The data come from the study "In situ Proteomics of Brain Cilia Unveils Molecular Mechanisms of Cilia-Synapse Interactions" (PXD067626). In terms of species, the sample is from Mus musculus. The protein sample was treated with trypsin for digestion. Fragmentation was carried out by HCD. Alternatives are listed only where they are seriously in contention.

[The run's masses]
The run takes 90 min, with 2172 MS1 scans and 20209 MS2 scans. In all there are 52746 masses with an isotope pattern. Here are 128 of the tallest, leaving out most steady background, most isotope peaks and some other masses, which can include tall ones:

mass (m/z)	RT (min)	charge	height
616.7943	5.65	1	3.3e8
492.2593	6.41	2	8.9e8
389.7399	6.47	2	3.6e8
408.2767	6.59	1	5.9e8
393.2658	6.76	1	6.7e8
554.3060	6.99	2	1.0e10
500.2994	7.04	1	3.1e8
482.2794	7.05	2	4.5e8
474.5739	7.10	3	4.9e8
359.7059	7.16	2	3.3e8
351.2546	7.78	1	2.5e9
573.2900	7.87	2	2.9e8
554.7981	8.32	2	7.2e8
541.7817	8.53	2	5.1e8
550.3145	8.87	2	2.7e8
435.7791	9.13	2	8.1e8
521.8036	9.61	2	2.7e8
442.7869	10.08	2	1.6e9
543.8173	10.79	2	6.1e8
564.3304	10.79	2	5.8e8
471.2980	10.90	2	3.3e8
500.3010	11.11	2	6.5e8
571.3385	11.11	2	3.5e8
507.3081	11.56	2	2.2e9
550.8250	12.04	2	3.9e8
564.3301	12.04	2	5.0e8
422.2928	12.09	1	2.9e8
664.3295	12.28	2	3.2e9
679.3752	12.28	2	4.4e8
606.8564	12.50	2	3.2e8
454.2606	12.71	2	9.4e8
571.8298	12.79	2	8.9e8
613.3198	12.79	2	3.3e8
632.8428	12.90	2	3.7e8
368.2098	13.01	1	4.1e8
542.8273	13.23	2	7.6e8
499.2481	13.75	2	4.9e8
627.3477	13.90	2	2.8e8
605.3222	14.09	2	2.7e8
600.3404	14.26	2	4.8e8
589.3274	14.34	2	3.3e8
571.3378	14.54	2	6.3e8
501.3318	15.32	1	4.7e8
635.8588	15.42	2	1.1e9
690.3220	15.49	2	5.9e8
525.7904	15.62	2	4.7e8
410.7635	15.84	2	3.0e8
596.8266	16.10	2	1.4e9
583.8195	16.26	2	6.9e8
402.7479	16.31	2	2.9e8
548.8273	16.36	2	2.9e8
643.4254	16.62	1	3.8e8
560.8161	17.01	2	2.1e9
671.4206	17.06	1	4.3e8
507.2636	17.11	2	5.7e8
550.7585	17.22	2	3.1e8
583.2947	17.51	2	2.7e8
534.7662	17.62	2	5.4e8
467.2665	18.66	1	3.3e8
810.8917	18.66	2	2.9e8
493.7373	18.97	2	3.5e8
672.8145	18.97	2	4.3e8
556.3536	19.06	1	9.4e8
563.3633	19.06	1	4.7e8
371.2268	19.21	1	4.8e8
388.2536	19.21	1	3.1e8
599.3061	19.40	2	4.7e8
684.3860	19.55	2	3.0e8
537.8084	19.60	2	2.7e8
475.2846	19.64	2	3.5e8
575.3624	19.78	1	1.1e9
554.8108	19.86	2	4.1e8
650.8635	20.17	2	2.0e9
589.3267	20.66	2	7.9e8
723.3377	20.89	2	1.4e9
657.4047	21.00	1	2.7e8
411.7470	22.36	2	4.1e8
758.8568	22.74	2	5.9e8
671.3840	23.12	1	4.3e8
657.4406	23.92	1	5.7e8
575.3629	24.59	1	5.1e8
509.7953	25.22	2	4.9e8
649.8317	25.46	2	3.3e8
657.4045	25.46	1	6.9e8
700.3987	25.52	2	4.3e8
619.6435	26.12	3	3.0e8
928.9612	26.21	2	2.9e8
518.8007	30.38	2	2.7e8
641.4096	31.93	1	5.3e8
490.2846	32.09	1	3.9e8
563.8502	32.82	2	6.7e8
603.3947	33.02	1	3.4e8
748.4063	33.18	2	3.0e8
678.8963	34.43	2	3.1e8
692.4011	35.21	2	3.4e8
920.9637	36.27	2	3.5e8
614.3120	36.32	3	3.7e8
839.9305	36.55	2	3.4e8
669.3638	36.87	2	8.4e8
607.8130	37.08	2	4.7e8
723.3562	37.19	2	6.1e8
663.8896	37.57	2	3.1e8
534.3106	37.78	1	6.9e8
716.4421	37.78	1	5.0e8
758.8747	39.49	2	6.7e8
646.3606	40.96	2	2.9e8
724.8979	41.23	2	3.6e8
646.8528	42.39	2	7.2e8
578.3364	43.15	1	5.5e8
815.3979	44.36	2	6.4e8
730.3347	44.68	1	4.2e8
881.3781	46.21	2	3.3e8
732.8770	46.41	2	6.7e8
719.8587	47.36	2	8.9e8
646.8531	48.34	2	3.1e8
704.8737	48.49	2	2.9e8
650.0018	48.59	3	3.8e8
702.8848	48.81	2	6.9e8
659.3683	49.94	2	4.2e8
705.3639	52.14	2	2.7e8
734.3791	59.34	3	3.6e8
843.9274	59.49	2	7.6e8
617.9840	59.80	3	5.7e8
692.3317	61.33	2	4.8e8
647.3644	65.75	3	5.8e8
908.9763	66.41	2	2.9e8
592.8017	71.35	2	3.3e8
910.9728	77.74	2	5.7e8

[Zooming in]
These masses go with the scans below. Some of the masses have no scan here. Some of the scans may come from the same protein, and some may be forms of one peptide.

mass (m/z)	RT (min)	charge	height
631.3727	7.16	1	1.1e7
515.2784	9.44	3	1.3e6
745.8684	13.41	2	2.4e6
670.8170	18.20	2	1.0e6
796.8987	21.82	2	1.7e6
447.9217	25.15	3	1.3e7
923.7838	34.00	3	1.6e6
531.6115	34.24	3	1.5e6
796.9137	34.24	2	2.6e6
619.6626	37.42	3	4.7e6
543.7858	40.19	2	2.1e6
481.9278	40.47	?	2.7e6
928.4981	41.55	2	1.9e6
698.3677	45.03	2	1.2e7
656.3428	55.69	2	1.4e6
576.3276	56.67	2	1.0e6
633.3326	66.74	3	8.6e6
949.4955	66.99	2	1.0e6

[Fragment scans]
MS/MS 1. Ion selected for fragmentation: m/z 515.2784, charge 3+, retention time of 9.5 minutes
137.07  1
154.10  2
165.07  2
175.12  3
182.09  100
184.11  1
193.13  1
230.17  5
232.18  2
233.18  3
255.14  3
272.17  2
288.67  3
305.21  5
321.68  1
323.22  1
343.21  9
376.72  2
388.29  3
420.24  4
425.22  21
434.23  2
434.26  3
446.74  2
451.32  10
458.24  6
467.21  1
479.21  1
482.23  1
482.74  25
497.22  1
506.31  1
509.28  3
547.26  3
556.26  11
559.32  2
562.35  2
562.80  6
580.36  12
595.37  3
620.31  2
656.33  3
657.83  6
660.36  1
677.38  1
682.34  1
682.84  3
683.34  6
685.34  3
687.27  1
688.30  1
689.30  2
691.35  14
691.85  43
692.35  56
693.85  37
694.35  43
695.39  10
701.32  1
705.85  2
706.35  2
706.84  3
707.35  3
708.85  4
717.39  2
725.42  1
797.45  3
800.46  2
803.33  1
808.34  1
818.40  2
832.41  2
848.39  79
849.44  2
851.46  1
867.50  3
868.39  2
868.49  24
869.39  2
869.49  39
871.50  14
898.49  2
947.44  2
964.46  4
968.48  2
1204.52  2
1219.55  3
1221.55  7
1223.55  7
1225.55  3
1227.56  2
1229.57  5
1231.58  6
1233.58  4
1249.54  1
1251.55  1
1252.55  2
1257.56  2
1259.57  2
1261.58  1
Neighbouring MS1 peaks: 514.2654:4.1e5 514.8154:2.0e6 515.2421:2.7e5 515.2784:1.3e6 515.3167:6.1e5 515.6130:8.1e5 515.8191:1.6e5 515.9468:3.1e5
Candidate: (tmtpro)-DRTGN(deam)DEK(tmtpro)
Posterior probability: 90%
Could also be: n/a
Protein: Microtubule-associated protein tau (Mapt, P10637)
Ions assigned: 482.74 b6(2+), 425.22 b5(2+), 580.36 y2, 695.39 y3, 451.32 y1, 562.80 y7(2+), 305.21 whole tag, 420.24 b1, 964.46 b6, 547.26 b7(2+), 509.28 p-H2O(3+), 288.67 b2(2+), 562.35 y2-H2O, 947.44 b6-NH3, 559.32 b2-NH3, 832.41 b5-NH3, 849.44 b5, 717.39 b4-NH3, 968.48 y6, 660.36 b3-NH3, 677.38 y3-H2O

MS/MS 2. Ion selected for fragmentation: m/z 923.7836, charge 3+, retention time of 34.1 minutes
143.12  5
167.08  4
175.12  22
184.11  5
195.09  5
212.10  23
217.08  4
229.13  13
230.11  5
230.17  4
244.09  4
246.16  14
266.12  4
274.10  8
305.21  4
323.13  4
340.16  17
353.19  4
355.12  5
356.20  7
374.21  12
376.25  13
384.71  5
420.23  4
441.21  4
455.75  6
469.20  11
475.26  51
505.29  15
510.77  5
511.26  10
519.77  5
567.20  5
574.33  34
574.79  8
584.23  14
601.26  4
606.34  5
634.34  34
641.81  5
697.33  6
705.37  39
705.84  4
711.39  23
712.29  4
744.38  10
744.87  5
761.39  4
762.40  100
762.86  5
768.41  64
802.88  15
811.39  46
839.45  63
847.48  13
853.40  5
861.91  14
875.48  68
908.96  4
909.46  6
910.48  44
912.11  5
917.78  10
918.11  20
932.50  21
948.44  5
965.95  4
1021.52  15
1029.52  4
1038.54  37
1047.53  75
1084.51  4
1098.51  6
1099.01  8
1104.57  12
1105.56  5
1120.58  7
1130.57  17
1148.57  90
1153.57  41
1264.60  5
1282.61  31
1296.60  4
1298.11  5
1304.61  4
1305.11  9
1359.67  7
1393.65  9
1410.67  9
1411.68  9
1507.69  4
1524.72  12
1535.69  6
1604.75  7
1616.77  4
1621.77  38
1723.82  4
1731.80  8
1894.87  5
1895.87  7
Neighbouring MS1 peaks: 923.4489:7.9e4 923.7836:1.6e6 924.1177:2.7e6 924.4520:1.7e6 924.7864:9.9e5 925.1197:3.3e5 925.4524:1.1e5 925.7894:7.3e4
Candidate: (tmtpro)-AEEAGIGDTPNQEDQAAGHVTQAR
Posterior probability: 99%
Could also be: n/a
Protein: a variant or close relative of Microtubule-associated protein tau (Mapt, P10637)
Ions assigned: 762.40 b5, 1148.57 b9, 1047.53 b8, 875.48 b6, 768.41 y7, 839.45 y8, 475.26 y4, 811.39 y15(2+), 910.48 y9, 1153.57 y11, 705.37 b4, 1621.77 y15, 1038.54 y10, 634.34 b3, 574.33 y5, 1282.61 y12, 711.39 y6, 212.10 int PN, 175.12 y1, 932.50 b7, 918.11 p-NH3(3+), 1130.57 b9-H2O, 340.16 int PNQ, 505.29 b2, 1021.52 y10-NH3, 802.88 y15-NH3(2+), 861.91 y16(2+), 584.23 int PNQED, 246.16 y2, 376.25 b1, 229.13 y2-NH3, 847.48 a6, 1524.72 y14, 374.21 y3, 469.20 int PNQE, 744.38 b5-H2O, 511.26 y10-NH3(2+), 917.78 p-H2O(3+), 1393.65 y13-NH3, 1411.68 y13 isotope, 1410.67 y13, 1099.01 b19(2+) isotope, 1731.80 b14, 274.10 int GDT, 1359.67 b11, 1120.58 a9, 1895.87 y18 isotope, 1604.75 y15-NH3, 356.20 y6(2+), 455.75 y9(2+), 1098.51 b19(2+), 697.33 y13-NH3(2+), 1894.87 y18, 1264.60 y12-H2O, 853.40 y16-NH3(2+), 606.34 a3, 195.09 int GH, 510.77 y10-H2O(2+), 1298.11 b23(2+), 184.11 int PN-CO, 641.81 y12(2+), 519.77 y10(2+), 384.71 y7(2+), 230.11 int TQ, 762.86 y14(2+), 305.21 whole tag, 441.21 int TPNQ, 217.08 int DT, 712.29 int PNQEDQ, 266.12 int AGH, 1616.77 b13, 705.84 y13(2+), 420.23 y8(2+), 1507.69 y14-NH3, 244.09 int DQ, 1029.52 b8-H2O

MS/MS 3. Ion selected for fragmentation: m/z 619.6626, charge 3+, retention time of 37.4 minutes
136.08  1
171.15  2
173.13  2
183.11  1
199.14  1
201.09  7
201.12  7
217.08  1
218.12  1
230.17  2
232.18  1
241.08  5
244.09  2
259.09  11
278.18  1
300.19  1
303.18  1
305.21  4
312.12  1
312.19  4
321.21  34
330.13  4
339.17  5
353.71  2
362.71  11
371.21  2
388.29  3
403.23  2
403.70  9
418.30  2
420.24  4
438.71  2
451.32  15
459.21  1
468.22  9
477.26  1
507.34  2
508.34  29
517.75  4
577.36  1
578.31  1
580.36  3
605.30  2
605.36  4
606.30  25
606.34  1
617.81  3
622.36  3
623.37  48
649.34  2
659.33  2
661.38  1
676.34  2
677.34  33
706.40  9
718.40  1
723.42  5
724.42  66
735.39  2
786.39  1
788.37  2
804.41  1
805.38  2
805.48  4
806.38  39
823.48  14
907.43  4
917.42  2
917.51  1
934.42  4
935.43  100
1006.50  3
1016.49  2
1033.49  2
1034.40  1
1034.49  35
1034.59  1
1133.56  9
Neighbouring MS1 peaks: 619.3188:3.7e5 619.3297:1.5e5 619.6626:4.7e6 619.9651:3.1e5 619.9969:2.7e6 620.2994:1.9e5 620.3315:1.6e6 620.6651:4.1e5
Candidate: (tmtpro)-DGEAEEVVTN(deam)GK(tmtpro)
Posterior probability: 99%
Could also be: n/a
Protein: Protein-arginine deiminase type-2 (Padi2, Q08642)
Ions assigned: 935.43 b6, 724.42 y4, 623.37 y3, 806.38 b5, 1034.49 b7, 677.34 b4, 508.34 y2, 606.30 b3, 451.32 y1, 823.48 y5, 259.09 int EE, 362.71 y4(2+), 1133.56 b8, 706.40 y4-H2O, 201.12 int VT, 201.09 int EA, 241.08 int EE-H2O, 907.43 a6, 420.24 b1, 305.21 whole tag, 605.36 y3-H2O, 805.48 y5-H2O, 330.13 int EAE, 312.19 y3(2+), 1006.50 a7, 173.13 int VT-CO, 659.33 b4-H2O, 788.37 b5-H2O, 353.71 y4-H2O(2+), 649.34 a4, 917.42 b6-H2O, 171.15 int VV-CO, 1016.49 b7-H2O, 199.14 int VV, 183.11 int VT-H2O, 477.26 b2, 217.08 int TN(deam), 300.19 int VVT, 312.12 int EAE-H2O, 606.34 y3-NH3, 578.31 a3

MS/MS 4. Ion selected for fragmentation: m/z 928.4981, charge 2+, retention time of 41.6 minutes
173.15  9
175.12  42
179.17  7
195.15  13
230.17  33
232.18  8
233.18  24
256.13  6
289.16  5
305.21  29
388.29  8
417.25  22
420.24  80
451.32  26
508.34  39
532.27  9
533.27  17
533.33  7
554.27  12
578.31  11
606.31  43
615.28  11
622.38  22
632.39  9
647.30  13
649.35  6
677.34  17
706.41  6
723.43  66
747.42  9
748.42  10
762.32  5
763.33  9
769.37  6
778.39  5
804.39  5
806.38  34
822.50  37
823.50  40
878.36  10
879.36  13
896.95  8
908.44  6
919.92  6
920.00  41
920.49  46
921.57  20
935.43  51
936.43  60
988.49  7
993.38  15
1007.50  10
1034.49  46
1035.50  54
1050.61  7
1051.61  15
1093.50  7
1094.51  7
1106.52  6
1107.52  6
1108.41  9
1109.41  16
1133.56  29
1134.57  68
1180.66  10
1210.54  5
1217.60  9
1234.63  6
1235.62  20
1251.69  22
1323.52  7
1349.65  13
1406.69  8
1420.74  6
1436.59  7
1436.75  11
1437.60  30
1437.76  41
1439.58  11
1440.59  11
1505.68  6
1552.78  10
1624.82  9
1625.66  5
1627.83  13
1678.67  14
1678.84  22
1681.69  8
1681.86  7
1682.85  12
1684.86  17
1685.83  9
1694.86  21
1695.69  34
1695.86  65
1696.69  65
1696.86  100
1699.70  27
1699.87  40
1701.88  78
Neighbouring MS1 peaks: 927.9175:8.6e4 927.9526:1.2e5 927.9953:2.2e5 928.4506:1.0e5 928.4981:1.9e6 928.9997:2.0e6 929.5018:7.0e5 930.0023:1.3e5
Relative to scan 3, this peptide measures about 0.98 Da lighter. Shared peaks include scan 3's b3, b4, b5, b6, b7, b8, y1 and y2. Moved by the same mass: that scan's y3 to 622.38, y4 to 723.43, y5 to 822.50.
Candidate: (tmtpro)-DGEAEEVVTNGK(tmtpro)
Posterior probability: 99%
Could also be: n/a
Protein: Protein-arginine deiminase type-2 (Padi2, Q08642)
Ions assigned: 420.24 b1, 723.43 y4, 936.43 b6 isotope, 1035.50 b7 isotope, 935.43 b6, 1034.49 b7, 606.31 b3, 508.34 y2, 822.50 y5, 806.38 b5, 305.21 whole tag, 1133.56 b8, 451.32 y1, 622.38 y3, 921.57 y6, 677.34 b4, 1436.75 y11, 578.31 a3, 1050.61 y7, 706.41 y4-NH3, 649.35 a4, 778.39 a5

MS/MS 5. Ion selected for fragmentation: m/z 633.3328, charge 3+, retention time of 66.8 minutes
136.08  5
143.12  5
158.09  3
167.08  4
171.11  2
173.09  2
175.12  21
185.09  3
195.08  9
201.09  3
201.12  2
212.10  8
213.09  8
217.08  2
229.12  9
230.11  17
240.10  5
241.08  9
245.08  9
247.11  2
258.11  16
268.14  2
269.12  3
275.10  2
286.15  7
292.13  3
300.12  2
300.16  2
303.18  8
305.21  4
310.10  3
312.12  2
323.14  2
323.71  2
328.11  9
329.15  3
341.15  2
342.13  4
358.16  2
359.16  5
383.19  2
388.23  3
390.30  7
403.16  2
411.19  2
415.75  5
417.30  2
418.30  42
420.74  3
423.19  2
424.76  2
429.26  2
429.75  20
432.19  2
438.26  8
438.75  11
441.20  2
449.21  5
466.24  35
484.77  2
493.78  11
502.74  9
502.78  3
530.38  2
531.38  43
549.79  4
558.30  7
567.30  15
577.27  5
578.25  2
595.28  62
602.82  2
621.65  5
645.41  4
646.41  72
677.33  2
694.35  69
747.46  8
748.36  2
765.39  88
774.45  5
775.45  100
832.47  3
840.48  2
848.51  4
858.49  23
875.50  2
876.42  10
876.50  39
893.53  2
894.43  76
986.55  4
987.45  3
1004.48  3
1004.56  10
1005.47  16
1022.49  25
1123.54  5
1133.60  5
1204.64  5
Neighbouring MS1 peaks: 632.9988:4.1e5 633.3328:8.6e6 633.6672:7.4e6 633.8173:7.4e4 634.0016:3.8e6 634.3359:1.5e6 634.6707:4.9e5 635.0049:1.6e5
Candidate: (tmtpro)-ILDETQEAVEYQR
Posterior probability: 99%
Could also be: n/a
Protein: Charged multivesicular body protein 6 (Chmp6, P0C0A3)
Ions assigned: 775.45 b4, 765.39 y6, 894.43 y7, 646.41 b3, 694.35 y5, 595.28 y4, 531.38 b2, 418.30 b1, 876.50 b5, 466.24 y3, 1022.49 y8, 858.49 b5-H2O, 175.12 y1, 230.11 int TQ, 1005.47 y8-NH3, 258.11 int QE, 1004.56 b6, 876.42 y7-H2O, 229.12 int LD, 245.08 int DE, 502.74 y8-H2O(2+), 747.46 a4, 303.18 y2, 212.10 int TQ-H2O, 286.15 y2-NH3, 390.30 a1, 1204.64 b8, 240.10 int QE-H2O, 1133.60 b7, 577.27 y4-H2O, 143.12 int AV-CO, 136.08 immonium Y, 359.16 int ETQ, 449.21 y3-NH3, 1123.54 y9, 848.51 a5, 986.55 b6-H2O, 305.21 whole tag, 292.13 int YQ, 329.15 int QEA, 158.09 y1-NH3, 201.09 int EA, 1004.48 y8-H2O, 171.11 int AV, 578.25 y4-NH3, 217.08 int DE-CO, 201.12 int LD-CO, 300.16 int EAV, 677.33 y5-NH3, 173.09 int EA-CO, 748.36 y6-NH3, 341.15 int ETQ-H2O, 358.16 int LDE

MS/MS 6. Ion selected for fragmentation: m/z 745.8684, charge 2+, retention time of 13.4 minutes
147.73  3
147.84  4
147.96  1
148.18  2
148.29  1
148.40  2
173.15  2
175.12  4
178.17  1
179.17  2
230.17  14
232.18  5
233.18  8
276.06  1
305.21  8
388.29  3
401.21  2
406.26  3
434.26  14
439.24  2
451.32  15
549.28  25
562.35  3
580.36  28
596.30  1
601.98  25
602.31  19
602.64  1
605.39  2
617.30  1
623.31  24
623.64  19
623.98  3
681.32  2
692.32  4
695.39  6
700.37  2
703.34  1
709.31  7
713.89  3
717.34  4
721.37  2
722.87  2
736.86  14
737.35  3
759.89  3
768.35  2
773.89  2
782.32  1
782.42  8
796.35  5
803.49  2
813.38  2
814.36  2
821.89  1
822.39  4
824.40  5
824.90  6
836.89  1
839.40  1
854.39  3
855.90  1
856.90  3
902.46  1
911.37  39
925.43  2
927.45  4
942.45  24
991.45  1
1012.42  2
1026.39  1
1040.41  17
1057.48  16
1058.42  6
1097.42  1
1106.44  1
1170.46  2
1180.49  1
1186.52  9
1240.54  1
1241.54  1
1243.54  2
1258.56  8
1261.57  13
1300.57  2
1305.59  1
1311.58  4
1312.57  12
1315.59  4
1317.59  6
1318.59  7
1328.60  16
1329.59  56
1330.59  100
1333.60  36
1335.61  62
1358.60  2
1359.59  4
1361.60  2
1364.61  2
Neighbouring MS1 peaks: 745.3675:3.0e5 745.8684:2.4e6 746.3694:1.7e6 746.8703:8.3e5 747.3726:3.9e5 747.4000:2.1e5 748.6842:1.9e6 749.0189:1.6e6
Candidate: (tmtpro)-EDC(cam)SDEK(tmtpro)
Posterior probability: 99%
Could also be: n/a
Protein: Protein-arginine deiminase type-2 (Padi2, Q08642)
Ions assigned: 911.37 b5, 580.36 y2, 549.28 b2, 942.45 y5, 1040.41 b6, 1057.48 y6, 451.32 y1, 434.26 b1, 736.86 p-H2O(2+), 782.42 y4, 305.21 whole tag, 709.31 b3, 695.39 y3, 796.35 b4, 737.35 p-NH3(2+), 406.26 a1, 562.35 y2-H2O, 681.32 a3, 925.43 y5-NH3, 1012.42 a6, 768.35 a4

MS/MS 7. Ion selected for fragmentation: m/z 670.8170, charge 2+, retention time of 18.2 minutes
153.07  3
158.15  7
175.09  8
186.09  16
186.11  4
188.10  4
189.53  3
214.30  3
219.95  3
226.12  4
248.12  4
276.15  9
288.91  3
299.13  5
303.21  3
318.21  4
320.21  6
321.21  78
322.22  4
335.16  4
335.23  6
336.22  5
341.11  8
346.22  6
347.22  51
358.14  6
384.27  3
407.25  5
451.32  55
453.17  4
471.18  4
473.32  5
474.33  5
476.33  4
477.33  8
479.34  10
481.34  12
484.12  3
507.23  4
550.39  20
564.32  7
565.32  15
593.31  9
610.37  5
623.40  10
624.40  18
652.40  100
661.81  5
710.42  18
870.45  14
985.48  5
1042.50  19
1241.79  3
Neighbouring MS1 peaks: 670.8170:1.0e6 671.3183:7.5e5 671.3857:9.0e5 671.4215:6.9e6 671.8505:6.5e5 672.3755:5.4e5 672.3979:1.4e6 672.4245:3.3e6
Candidate: (ac)-AGQGDC(cam)C(cam)VK(tmtpro)
Posterior probability: 99%
Could also be: n/a
Protein: Kinesin-like protein KIF21B (Kif21b, Q9QXL1)
Ions assigned: 451.32 y1, 550.39 y2, 1042.50 y6, 710.42 y3, 870.45 y4, 358.14 int GQGD, 661.81 p-H2O(2+), 985.48 y5, 299.13 b3, 453.17 b5-H2O, 471.18 b5

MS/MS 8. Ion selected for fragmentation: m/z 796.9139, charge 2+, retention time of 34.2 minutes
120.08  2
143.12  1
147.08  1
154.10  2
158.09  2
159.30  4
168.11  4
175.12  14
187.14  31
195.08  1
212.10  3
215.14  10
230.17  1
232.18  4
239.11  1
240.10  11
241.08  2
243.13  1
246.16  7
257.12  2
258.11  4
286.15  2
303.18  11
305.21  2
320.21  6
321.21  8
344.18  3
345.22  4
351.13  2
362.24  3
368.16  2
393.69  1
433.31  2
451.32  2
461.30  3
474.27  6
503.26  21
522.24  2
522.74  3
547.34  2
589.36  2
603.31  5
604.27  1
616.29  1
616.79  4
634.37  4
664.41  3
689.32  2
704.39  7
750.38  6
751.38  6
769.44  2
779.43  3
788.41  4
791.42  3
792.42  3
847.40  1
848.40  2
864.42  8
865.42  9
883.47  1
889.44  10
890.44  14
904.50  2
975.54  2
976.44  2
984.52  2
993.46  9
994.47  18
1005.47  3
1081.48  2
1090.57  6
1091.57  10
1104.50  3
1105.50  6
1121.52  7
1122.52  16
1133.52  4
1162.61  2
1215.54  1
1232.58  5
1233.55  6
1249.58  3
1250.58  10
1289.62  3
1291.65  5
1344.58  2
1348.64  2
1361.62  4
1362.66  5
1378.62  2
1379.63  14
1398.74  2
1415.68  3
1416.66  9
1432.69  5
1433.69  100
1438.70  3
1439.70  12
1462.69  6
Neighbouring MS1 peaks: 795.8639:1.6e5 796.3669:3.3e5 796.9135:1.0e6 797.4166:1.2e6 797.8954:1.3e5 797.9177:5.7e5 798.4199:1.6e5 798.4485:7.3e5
Candidate: (tmtpro)-GVQDSIADAEQR
Posterior probability: 99%
Could also be: n/a
Protein: Keratin, type II cytoskeletal 2 epidermal (Krt2, Q3TTY5) (or a close relative), a common contaminant
Ions assigned: 503.26 y4, 175.12 y1, 303.18 y2, 889.44 y8, 704.39 b4, 1090.57 b8, 362.24 b1, 461.30 b2, 791.42 b5, 158.09 y1-NH3, 589.36 b3, 305.21 whole tag, 904.50 b6, 975.54 b7, 286.15 y2-NH3, 689.32 y6, 433.31 a2

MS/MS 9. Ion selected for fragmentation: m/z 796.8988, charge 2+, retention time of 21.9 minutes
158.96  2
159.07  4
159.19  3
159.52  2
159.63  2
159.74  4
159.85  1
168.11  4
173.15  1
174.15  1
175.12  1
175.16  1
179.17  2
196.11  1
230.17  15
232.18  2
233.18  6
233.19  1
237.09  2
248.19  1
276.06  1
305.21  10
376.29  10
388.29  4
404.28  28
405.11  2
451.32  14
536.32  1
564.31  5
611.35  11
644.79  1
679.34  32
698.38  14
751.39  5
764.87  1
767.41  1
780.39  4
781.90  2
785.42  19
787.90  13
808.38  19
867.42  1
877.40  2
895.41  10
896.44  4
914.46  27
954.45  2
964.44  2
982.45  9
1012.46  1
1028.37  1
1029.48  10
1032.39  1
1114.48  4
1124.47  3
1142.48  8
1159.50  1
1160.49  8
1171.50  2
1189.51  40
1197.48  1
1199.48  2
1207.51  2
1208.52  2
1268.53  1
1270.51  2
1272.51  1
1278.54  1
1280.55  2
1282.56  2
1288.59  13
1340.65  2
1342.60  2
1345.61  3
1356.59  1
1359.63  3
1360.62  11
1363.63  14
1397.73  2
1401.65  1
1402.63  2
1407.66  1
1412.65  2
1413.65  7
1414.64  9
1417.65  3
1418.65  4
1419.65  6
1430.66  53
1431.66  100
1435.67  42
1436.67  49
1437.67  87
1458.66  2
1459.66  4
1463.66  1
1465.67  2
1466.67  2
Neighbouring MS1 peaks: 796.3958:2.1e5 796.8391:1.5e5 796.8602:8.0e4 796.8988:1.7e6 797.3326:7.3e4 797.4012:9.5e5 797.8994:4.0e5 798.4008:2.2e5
Candidate: (tmtpro)-VC(cam)DESSC(cam)K(tmtpro)
Posterior probability: 99%
Could also be: n/a
Protein: Tomoregulin-1 (Tmeff1, Q6PFE7)
Ions assigned: 1189.51 y7, 679.34 b3, 404.28 b1, 914.46 y5, 785.42 y4, 808.38 b4, 698.38 y3, 451.32 y1, 787.90 p-H2O(2+), 611.35 y2, 305.21 whole tag, 895.41 b5, 1029.48 y6, 376.29 a1, 982.45 b6, 1142.48 b7, 564.31 b2, 780.39 a4, 896.44 y5-H2O, 1114.48 a7, 1124.47 b7-H2O, 964.44 b6-H2O, 954.45 a6, 1171.50 y7-H2O, 405.11 int C(cam)DE, 877.40 b5-H2O, 867.42 a5, 536.32 a2, 1012.46 y6-NH3

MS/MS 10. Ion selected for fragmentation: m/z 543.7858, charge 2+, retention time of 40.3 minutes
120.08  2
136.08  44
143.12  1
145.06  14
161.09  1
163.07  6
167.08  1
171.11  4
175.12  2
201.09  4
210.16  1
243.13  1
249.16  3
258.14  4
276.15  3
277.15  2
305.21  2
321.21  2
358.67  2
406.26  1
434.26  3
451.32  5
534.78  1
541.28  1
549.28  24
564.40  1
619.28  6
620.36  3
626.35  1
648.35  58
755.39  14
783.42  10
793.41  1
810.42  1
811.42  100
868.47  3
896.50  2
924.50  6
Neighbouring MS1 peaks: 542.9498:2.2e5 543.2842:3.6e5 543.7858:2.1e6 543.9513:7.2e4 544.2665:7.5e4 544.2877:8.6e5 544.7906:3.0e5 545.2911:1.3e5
Candidate: (tmtpro)-EDVYIGS
Posterior probability: 95%
Could also be: n/a
Protein: Tomoregulin-1 (Tmeff1, Q6PFE7)
Ions assigned: 811.42 b4, 648.35 b3, 136.08 immonium Y, 549.28 b2, 145.06 y2-H2O, 783.42 a4, 924.50 b5, 163.07 y2, 258.14 y3-H2O, 171.11 int IG, 249.16 int YI-CO, 620.36 a3, 276.15 y3, 434.26 b1, 277.15 int YI, 305.21 whole tag, 896.50 a5, 793.41 b4-H2O, 143.12 int IG-CO, 534.78 p-H2O(2+), 406.26 a1

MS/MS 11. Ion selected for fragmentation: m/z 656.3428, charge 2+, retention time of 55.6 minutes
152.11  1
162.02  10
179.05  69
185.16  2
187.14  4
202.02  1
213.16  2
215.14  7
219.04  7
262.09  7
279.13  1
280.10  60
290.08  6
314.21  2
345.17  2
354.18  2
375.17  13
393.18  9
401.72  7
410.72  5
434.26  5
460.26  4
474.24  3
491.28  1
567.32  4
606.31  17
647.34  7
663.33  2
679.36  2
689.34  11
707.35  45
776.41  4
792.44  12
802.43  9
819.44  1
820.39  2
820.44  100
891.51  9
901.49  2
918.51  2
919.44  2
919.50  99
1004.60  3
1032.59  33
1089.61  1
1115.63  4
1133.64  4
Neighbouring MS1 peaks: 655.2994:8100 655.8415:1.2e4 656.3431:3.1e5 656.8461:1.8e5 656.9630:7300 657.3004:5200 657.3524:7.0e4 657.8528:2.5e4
Candidate: (tmtpro)-EGDTLVLTC(cam)
Posterior probability: 99%
Could also be: n/a
Protein: Cell adhesion molecule 4 (Cadm4, Q8R464)
Ions assigned: 820.44 b5, 919.50 b6, 179.05 y1, 280.10 y2, 707.35 b4, 1032.59 b7, 606.31 b3, 375.17 y3-H2O, 792.44 a5, 689.34 b4-H2O, 393.18 y3, 802.43 b5-H2O, 891.51 a6, 647.34 p-H2O(2+), 215.14 int TL, 262.09 y2-H2O, 434.26 b1, 1133.64 b8, 1115.63 b8-H2O, 187.14 int TL-CO, 474.24 y4-H2O, 1004.60 a7, 213.16 int LV, 901.49 b6-H2O, 314.21 int TLV, 185.16 int LV-CO, 679.36 a4, 491.28 b2

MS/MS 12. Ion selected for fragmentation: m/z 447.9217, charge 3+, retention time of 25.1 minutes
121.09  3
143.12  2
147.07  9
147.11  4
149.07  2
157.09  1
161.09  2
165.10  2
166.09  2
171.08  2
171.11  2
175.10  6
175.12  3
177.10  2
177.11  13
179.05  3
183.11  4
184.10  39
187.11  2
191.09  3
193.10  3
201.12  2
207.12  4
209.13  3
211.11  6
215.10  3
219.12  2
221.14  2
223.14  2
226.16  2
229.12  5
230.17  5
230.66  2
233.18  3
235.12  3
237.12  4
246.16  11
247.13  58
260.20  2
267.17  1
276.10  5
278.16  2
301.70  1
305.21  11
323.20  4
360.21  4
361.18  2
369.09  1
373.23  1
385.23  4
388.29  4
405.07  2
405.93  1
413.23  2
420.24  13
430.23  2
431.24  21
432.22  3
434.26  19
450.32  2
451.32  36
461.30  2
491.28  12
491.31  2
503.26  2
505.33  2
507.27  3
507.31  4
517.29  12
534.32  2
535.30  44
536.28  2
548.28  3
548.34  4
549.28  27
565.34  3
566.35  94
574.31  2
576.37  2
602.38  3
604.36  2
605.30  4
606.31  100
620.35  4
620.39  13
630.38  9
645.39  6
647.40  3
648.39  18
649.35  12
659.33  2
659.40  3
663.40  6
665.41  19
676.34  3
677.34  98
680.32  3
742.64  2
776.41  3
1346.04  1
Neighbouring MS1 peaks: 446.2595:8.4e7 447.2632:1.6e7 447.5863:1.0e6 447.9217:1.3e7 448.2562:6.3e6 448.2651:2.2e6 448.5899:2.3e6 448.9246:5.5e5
Candidate: (tmtpro)-DADAVDK(tmtpro)
Posterior probability: 98%
Could also be: n/a
Protein: Protein S100-A1 (S100a1, P56565)
Ions assigned: 606.31 b3, 677.34 b4, 566.35 y2, 451.32 y1, 665.41 y3, 648.39 y3-NH3, 420.24 b1, 491.28 b2, 649.35 a4, 305.21 whole tag, 246.16 y4(3+), 548.34 y2-H2O, 360.21 y4-NH3(2+), 215.10 int VD, 776.41 b5, 647.40 y3-H2O, 143.12 int AV-CO, 171.11 int AV, 226.16 y1(2+), 187.11 int VD-CO, 659.33 b4-H2O

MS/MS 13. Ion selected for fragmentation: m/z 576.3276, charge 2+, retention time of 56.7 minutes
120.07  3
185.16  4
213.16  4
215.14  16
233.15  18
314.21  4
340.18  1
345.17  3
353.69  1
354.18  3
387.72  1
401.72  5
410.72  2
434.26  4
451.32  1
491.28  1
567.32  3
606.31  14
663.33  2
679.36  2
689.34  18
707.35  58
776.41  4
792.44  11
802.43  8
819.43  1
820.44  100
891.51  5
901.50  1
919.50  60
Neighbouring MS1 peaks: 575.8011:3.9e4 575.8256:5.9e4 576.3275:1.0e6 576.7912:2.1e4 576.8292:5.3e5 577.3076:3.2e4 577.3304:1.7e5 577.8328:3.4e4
Relative to scan 11, the neutral mass is about 160.03 Da lighter. Recurring here: that scan's b1, b2, b3, b4, b5 and b6. Moved by the same mass: scan 11's y2 to 120.07 (y1 here), y3 to 233.15 (y2 here).
Candidate: (tmtpro)-EGDTLVLT
Posterior probability: 99%
Could also be: n/a
Protein: Cell adhesion molecule 4 (Cadm4, Q8R464)
Ions assigned: 820.44 b5, 919.50 b6, 707.35 b4, 689.34 b4-H2O, 233.15 y2, 215.14 y2-H2O, 606.31 b3, 792.44 a5, 802.43 b5-H2O, 891.51 a6, 185.16 int LV-CO, 314.21 y3-H2O, 434.26 b1, 213.16 int LV, 567.32 p-H2O(2+), 120.07 y1, 679.36 a4, 491.28 b2, 901.50 b6-H2O

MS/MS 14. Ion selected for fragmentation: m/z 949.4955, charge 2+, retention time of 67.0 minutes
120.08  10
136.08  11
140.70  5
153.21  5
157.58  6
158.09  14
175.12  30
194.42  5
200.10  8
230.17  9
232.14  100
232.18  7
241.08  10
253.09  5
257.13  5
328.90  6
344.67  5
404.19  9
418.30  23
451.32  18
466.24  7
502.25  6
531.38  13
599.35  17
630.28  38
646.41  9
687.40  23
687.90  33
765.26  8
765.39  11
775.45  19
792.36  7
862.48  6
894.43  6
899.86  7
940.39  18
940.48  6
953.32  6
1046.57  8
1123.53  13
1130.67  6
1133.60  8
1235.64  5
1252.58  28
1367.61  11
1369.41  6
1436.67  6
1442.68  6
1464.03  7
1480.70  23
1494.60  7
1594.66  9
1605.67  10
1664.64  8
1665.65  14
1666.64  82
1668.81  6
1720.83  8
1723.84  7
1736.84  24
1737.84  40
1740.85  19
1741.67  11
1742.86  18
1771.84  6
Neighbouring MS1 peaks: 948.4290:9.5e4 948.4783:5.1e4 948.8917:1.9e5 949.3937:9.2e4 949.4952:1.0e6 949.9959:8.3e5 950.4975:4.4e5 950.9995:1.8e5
The same neutral mass as scan 5, at another charge and at about the same time. Recurring here: scan 5's b3, b4, b7, y1, y3, y6, y7 and y9.
Candidate: (tmtpro)-ILDETQEAVEYQR
Posterior probability: 99%
Could also be: n/a
Protein: Charged multivesicular body protein 6 (Chmp6, P0C0A3)
Ions assigned: 175.12 y1, 1252.58 y10, 1480.70 y12, 418.30 b1, 775.45 b4, 158.09 y1-NH3, 531.38 b2, 1123.53 y9, 136.08 immonium Y, 1367.61 y11, 765.39 y6, 646.41 b3, 1133.60 b7, 466.24 y3, 894.43 y7

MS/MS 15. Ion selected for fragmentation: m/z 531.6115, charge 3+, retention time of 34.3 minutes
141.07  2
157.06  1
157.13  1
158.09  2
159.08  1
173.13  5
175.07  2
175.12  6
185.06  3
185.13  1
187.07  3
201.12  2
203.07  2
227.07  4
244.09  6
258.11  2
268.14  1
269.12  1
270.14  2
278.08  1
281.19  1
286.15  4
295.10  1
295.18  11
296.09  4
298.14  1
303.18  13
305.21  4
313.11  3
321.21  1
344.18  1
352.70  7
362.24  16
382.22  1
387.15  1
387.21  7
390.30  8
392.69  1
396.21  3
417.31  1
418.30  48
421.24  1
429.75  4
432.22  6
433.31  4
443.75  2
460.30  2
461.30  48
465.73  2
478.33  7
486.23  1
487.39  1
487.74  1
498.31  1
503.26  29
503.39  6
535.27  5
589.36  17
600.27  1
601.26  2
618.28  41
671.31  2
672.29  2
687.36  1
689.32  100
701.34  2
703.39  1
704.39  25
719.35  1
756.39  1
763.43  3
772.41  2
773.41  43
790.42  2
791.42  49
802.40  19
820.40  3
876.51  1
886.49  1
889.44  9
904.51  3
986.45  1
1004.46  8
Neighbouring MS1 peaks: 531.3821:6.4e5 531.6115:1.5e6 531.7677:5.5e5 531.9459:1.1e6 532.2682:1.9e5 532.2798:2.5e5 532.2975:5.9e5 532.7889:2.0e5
Same neutral mass as scan 8, at another charge and at about the same time. Recurring here: scan 8's b4, b5, b6, y1, y2, y4, y6 and y8.
Candidate: (tmtpro)-GVQDSIADAEQR
Posterior probability: 99%
Could also be: n/a
Protein: Keratin, type II cytoskeletal 2 epidermal (Krt2, Q3TTY5) (or a close relative), a common contaminant
Ions assigned: 689.32 y6, 791.42 b5, 461.30 b2, 773.41 b5-H2O, 618.28 y5, 503.26 y4, 704.39 b4, 802.40 y7, 589.36 b3, 362.24 b1, 303.18 y2, 889.44 y8, 1004.46 y9, 244.09 int QD, 175.12 y1, 432.22 y3, 173.13 int SI-CO, 433.31 a2, 305.21 whole tag, 286.15 y2-NH3, 904.51 b6, 185.06 int DS-H2O, 187.07 int AD, 763.43 a5, 671.31 y6-H2O, 175.07 int DS-CO, 672.29 y6-NH3, 201.12 int SI, 158.09 y1-NH3, 203.07 int DS, 601.26 y5-NH3, 258.11 int EQ, 185.13 int IA, 886.49 b6-H2O, 159.08 int AD-CO, 876.51 a6, 986.45 y9-H2O, 486.23 y4-NH3, 157.13 int IA-CO, 387.15 int ADAE, 687.36 b4-NH3, 600.27 y5-H2O

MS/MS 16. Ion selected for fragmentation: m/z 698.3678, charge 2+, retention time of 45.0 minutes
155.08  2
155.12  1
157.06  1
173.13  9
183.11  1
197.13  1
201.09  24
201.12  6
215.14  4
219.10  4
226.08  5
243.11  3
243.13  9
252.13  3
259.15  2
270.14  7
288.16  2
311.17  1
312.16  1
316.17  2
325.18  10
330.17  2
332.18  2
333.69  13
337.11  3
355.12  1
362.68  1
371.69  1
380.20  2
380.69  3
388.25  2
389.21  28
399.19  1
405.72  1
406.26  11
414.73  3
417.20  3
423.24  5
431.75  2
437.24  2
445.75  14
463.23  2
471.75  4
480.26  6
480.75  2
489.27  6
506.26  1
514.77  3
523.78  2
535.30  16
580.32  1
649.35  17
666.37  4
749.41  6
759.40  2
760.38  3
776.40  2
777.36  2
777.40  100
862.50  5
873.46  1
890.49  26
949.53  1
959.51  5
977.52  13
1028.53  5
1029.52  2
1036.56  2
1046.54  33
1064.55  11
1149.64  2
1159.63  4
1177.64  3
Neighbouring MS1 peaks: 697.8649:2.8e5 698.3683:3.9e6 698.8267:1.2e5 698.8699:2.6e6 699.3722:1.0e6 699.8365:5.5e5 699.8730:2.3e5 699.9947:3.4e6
Candidate: (tmtpro)-TENQISSLEA
Posterior probability: 99%
Could also be: n/a
Protein: Charged multivesicular body protein 6 (Chmp6, P0C0A3)
Ions assigned: 777.40 b4, 1046.54 b7-H2O, 890.49 b5, 201.09 y2-H2O, 649.35 b3, 535.30 b2, 977.52 b6, 1064.55 b7, 406.26 b1, 243.13 int LE, 173.13 int IS-CO, 270.14 int ISS-H2O, 749.41 a4, 201.12 int IS, 862.50 a5, 959.51 b6-H2O, 1159.63 b8-H2O, 219.10 y2, 215.14 int LE-CO, 243.11 int NQ, 1177.64 b8, 760.38 b4-NH3, 417.20 int SSLE, 330.17 int SLE, 759.40 b4-H2O, 1036.56 a7, 332.18 y3, 1149.64 a8, 288.16 int ISS, 873.46 b5-NH3, 183.11 int IS-H2O, 949.53 a6, 312.16 int SLE-H2O

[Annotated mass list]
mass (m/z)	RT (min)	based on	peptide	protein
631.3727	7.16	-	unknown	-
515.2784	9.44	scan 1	(tmtpro)-DRTGN(deam)DEK(tmtpro)	Mapt
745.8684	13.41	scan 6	(tmtpro)-EDC(cam)SDEK(tmtpro)	Padi2
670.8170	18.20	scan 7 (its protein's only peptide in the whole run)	(ac)-AGQGDC(cam)C(cam)VK(tmtpro)	Kif21b (rests on one peptide)
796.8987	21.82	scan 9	(tmtpro)-VC(cam)DESSC(cam)K(tmtpro)	Tmeff1
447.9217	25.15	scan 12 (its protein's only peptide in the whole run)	(tmtpro)-DADAVDK(tmtpro)	S100a1 (rests on one peptide)
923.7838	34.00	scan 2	(tmtpro)-AEEAGIGDTPNQEDQAAGHVTQAR	a variant or close relative of Mapt
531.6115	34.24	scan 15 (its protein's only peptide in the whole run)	(tmtpro)-GVQDSIADAEQR	Krt2 (or a close relative), a contaminant (rests on one peptide)
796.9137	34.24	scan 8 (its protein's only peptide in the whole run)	(tmtpro)-GVQDSIADAEQR	Krt2 (or a close relative), a contaminant (rests on one peptide)
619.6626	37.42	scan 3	(tmtpro)-DGEAEEVVTN(deam)GK(tmtpro)	Padi2
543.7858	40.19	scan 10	(tmtpro)-EDVYIGS	Tmeff1
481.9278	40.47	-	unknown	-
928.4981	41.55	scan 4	(tmtpro)-DGEAEEVVTNGK(tmtpro)	Padi2
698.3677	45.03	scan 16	(tmtpro)-TENQISSLEA	Chmp6
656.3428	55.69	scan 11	(tmtpro)-EGDTLVLTC(cam)	Cadm4
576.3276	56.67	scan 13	(tmtpro)-EGDTLVLT	Cadm4
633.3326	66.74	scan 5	(tmtpro)-ILDETQEAVEYQR	Chmp6
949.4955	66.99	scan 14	(tmtpro)-ILDETQEAVEYQR	Chmp6

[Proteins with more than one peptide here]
- Scans 1 and 2: 2 peptides of Microtubule-associated protein tau (Mapt, P10637) or of its close relatives.
- Scans 3, 4 and 6: 2 peptides of Protein-arginine deiminase type-2 (Padi2, Q08642). These scans cover residues 63-74 and 173-179 of its 673 residues.
- Scans 5, 14 and 16: 2 peptides of Charged multivesicular body protein 6 (Chmp6, P0C0A3). These scans cover residues 77-86 and 126-138 of its 200 residues.
- Scans 9 and 10: 2 peptides of Tomoregulin-1 (Tmeff1, Q6PFE7). These scans cover residues 68-75 and 257-263 of its 372 residues.
- Scans 11 and 13: 2 peptides of Cell adhesion molecule 4 (Cadm4, Q8R464). These scans cover residues 237-245 of its 388 residues.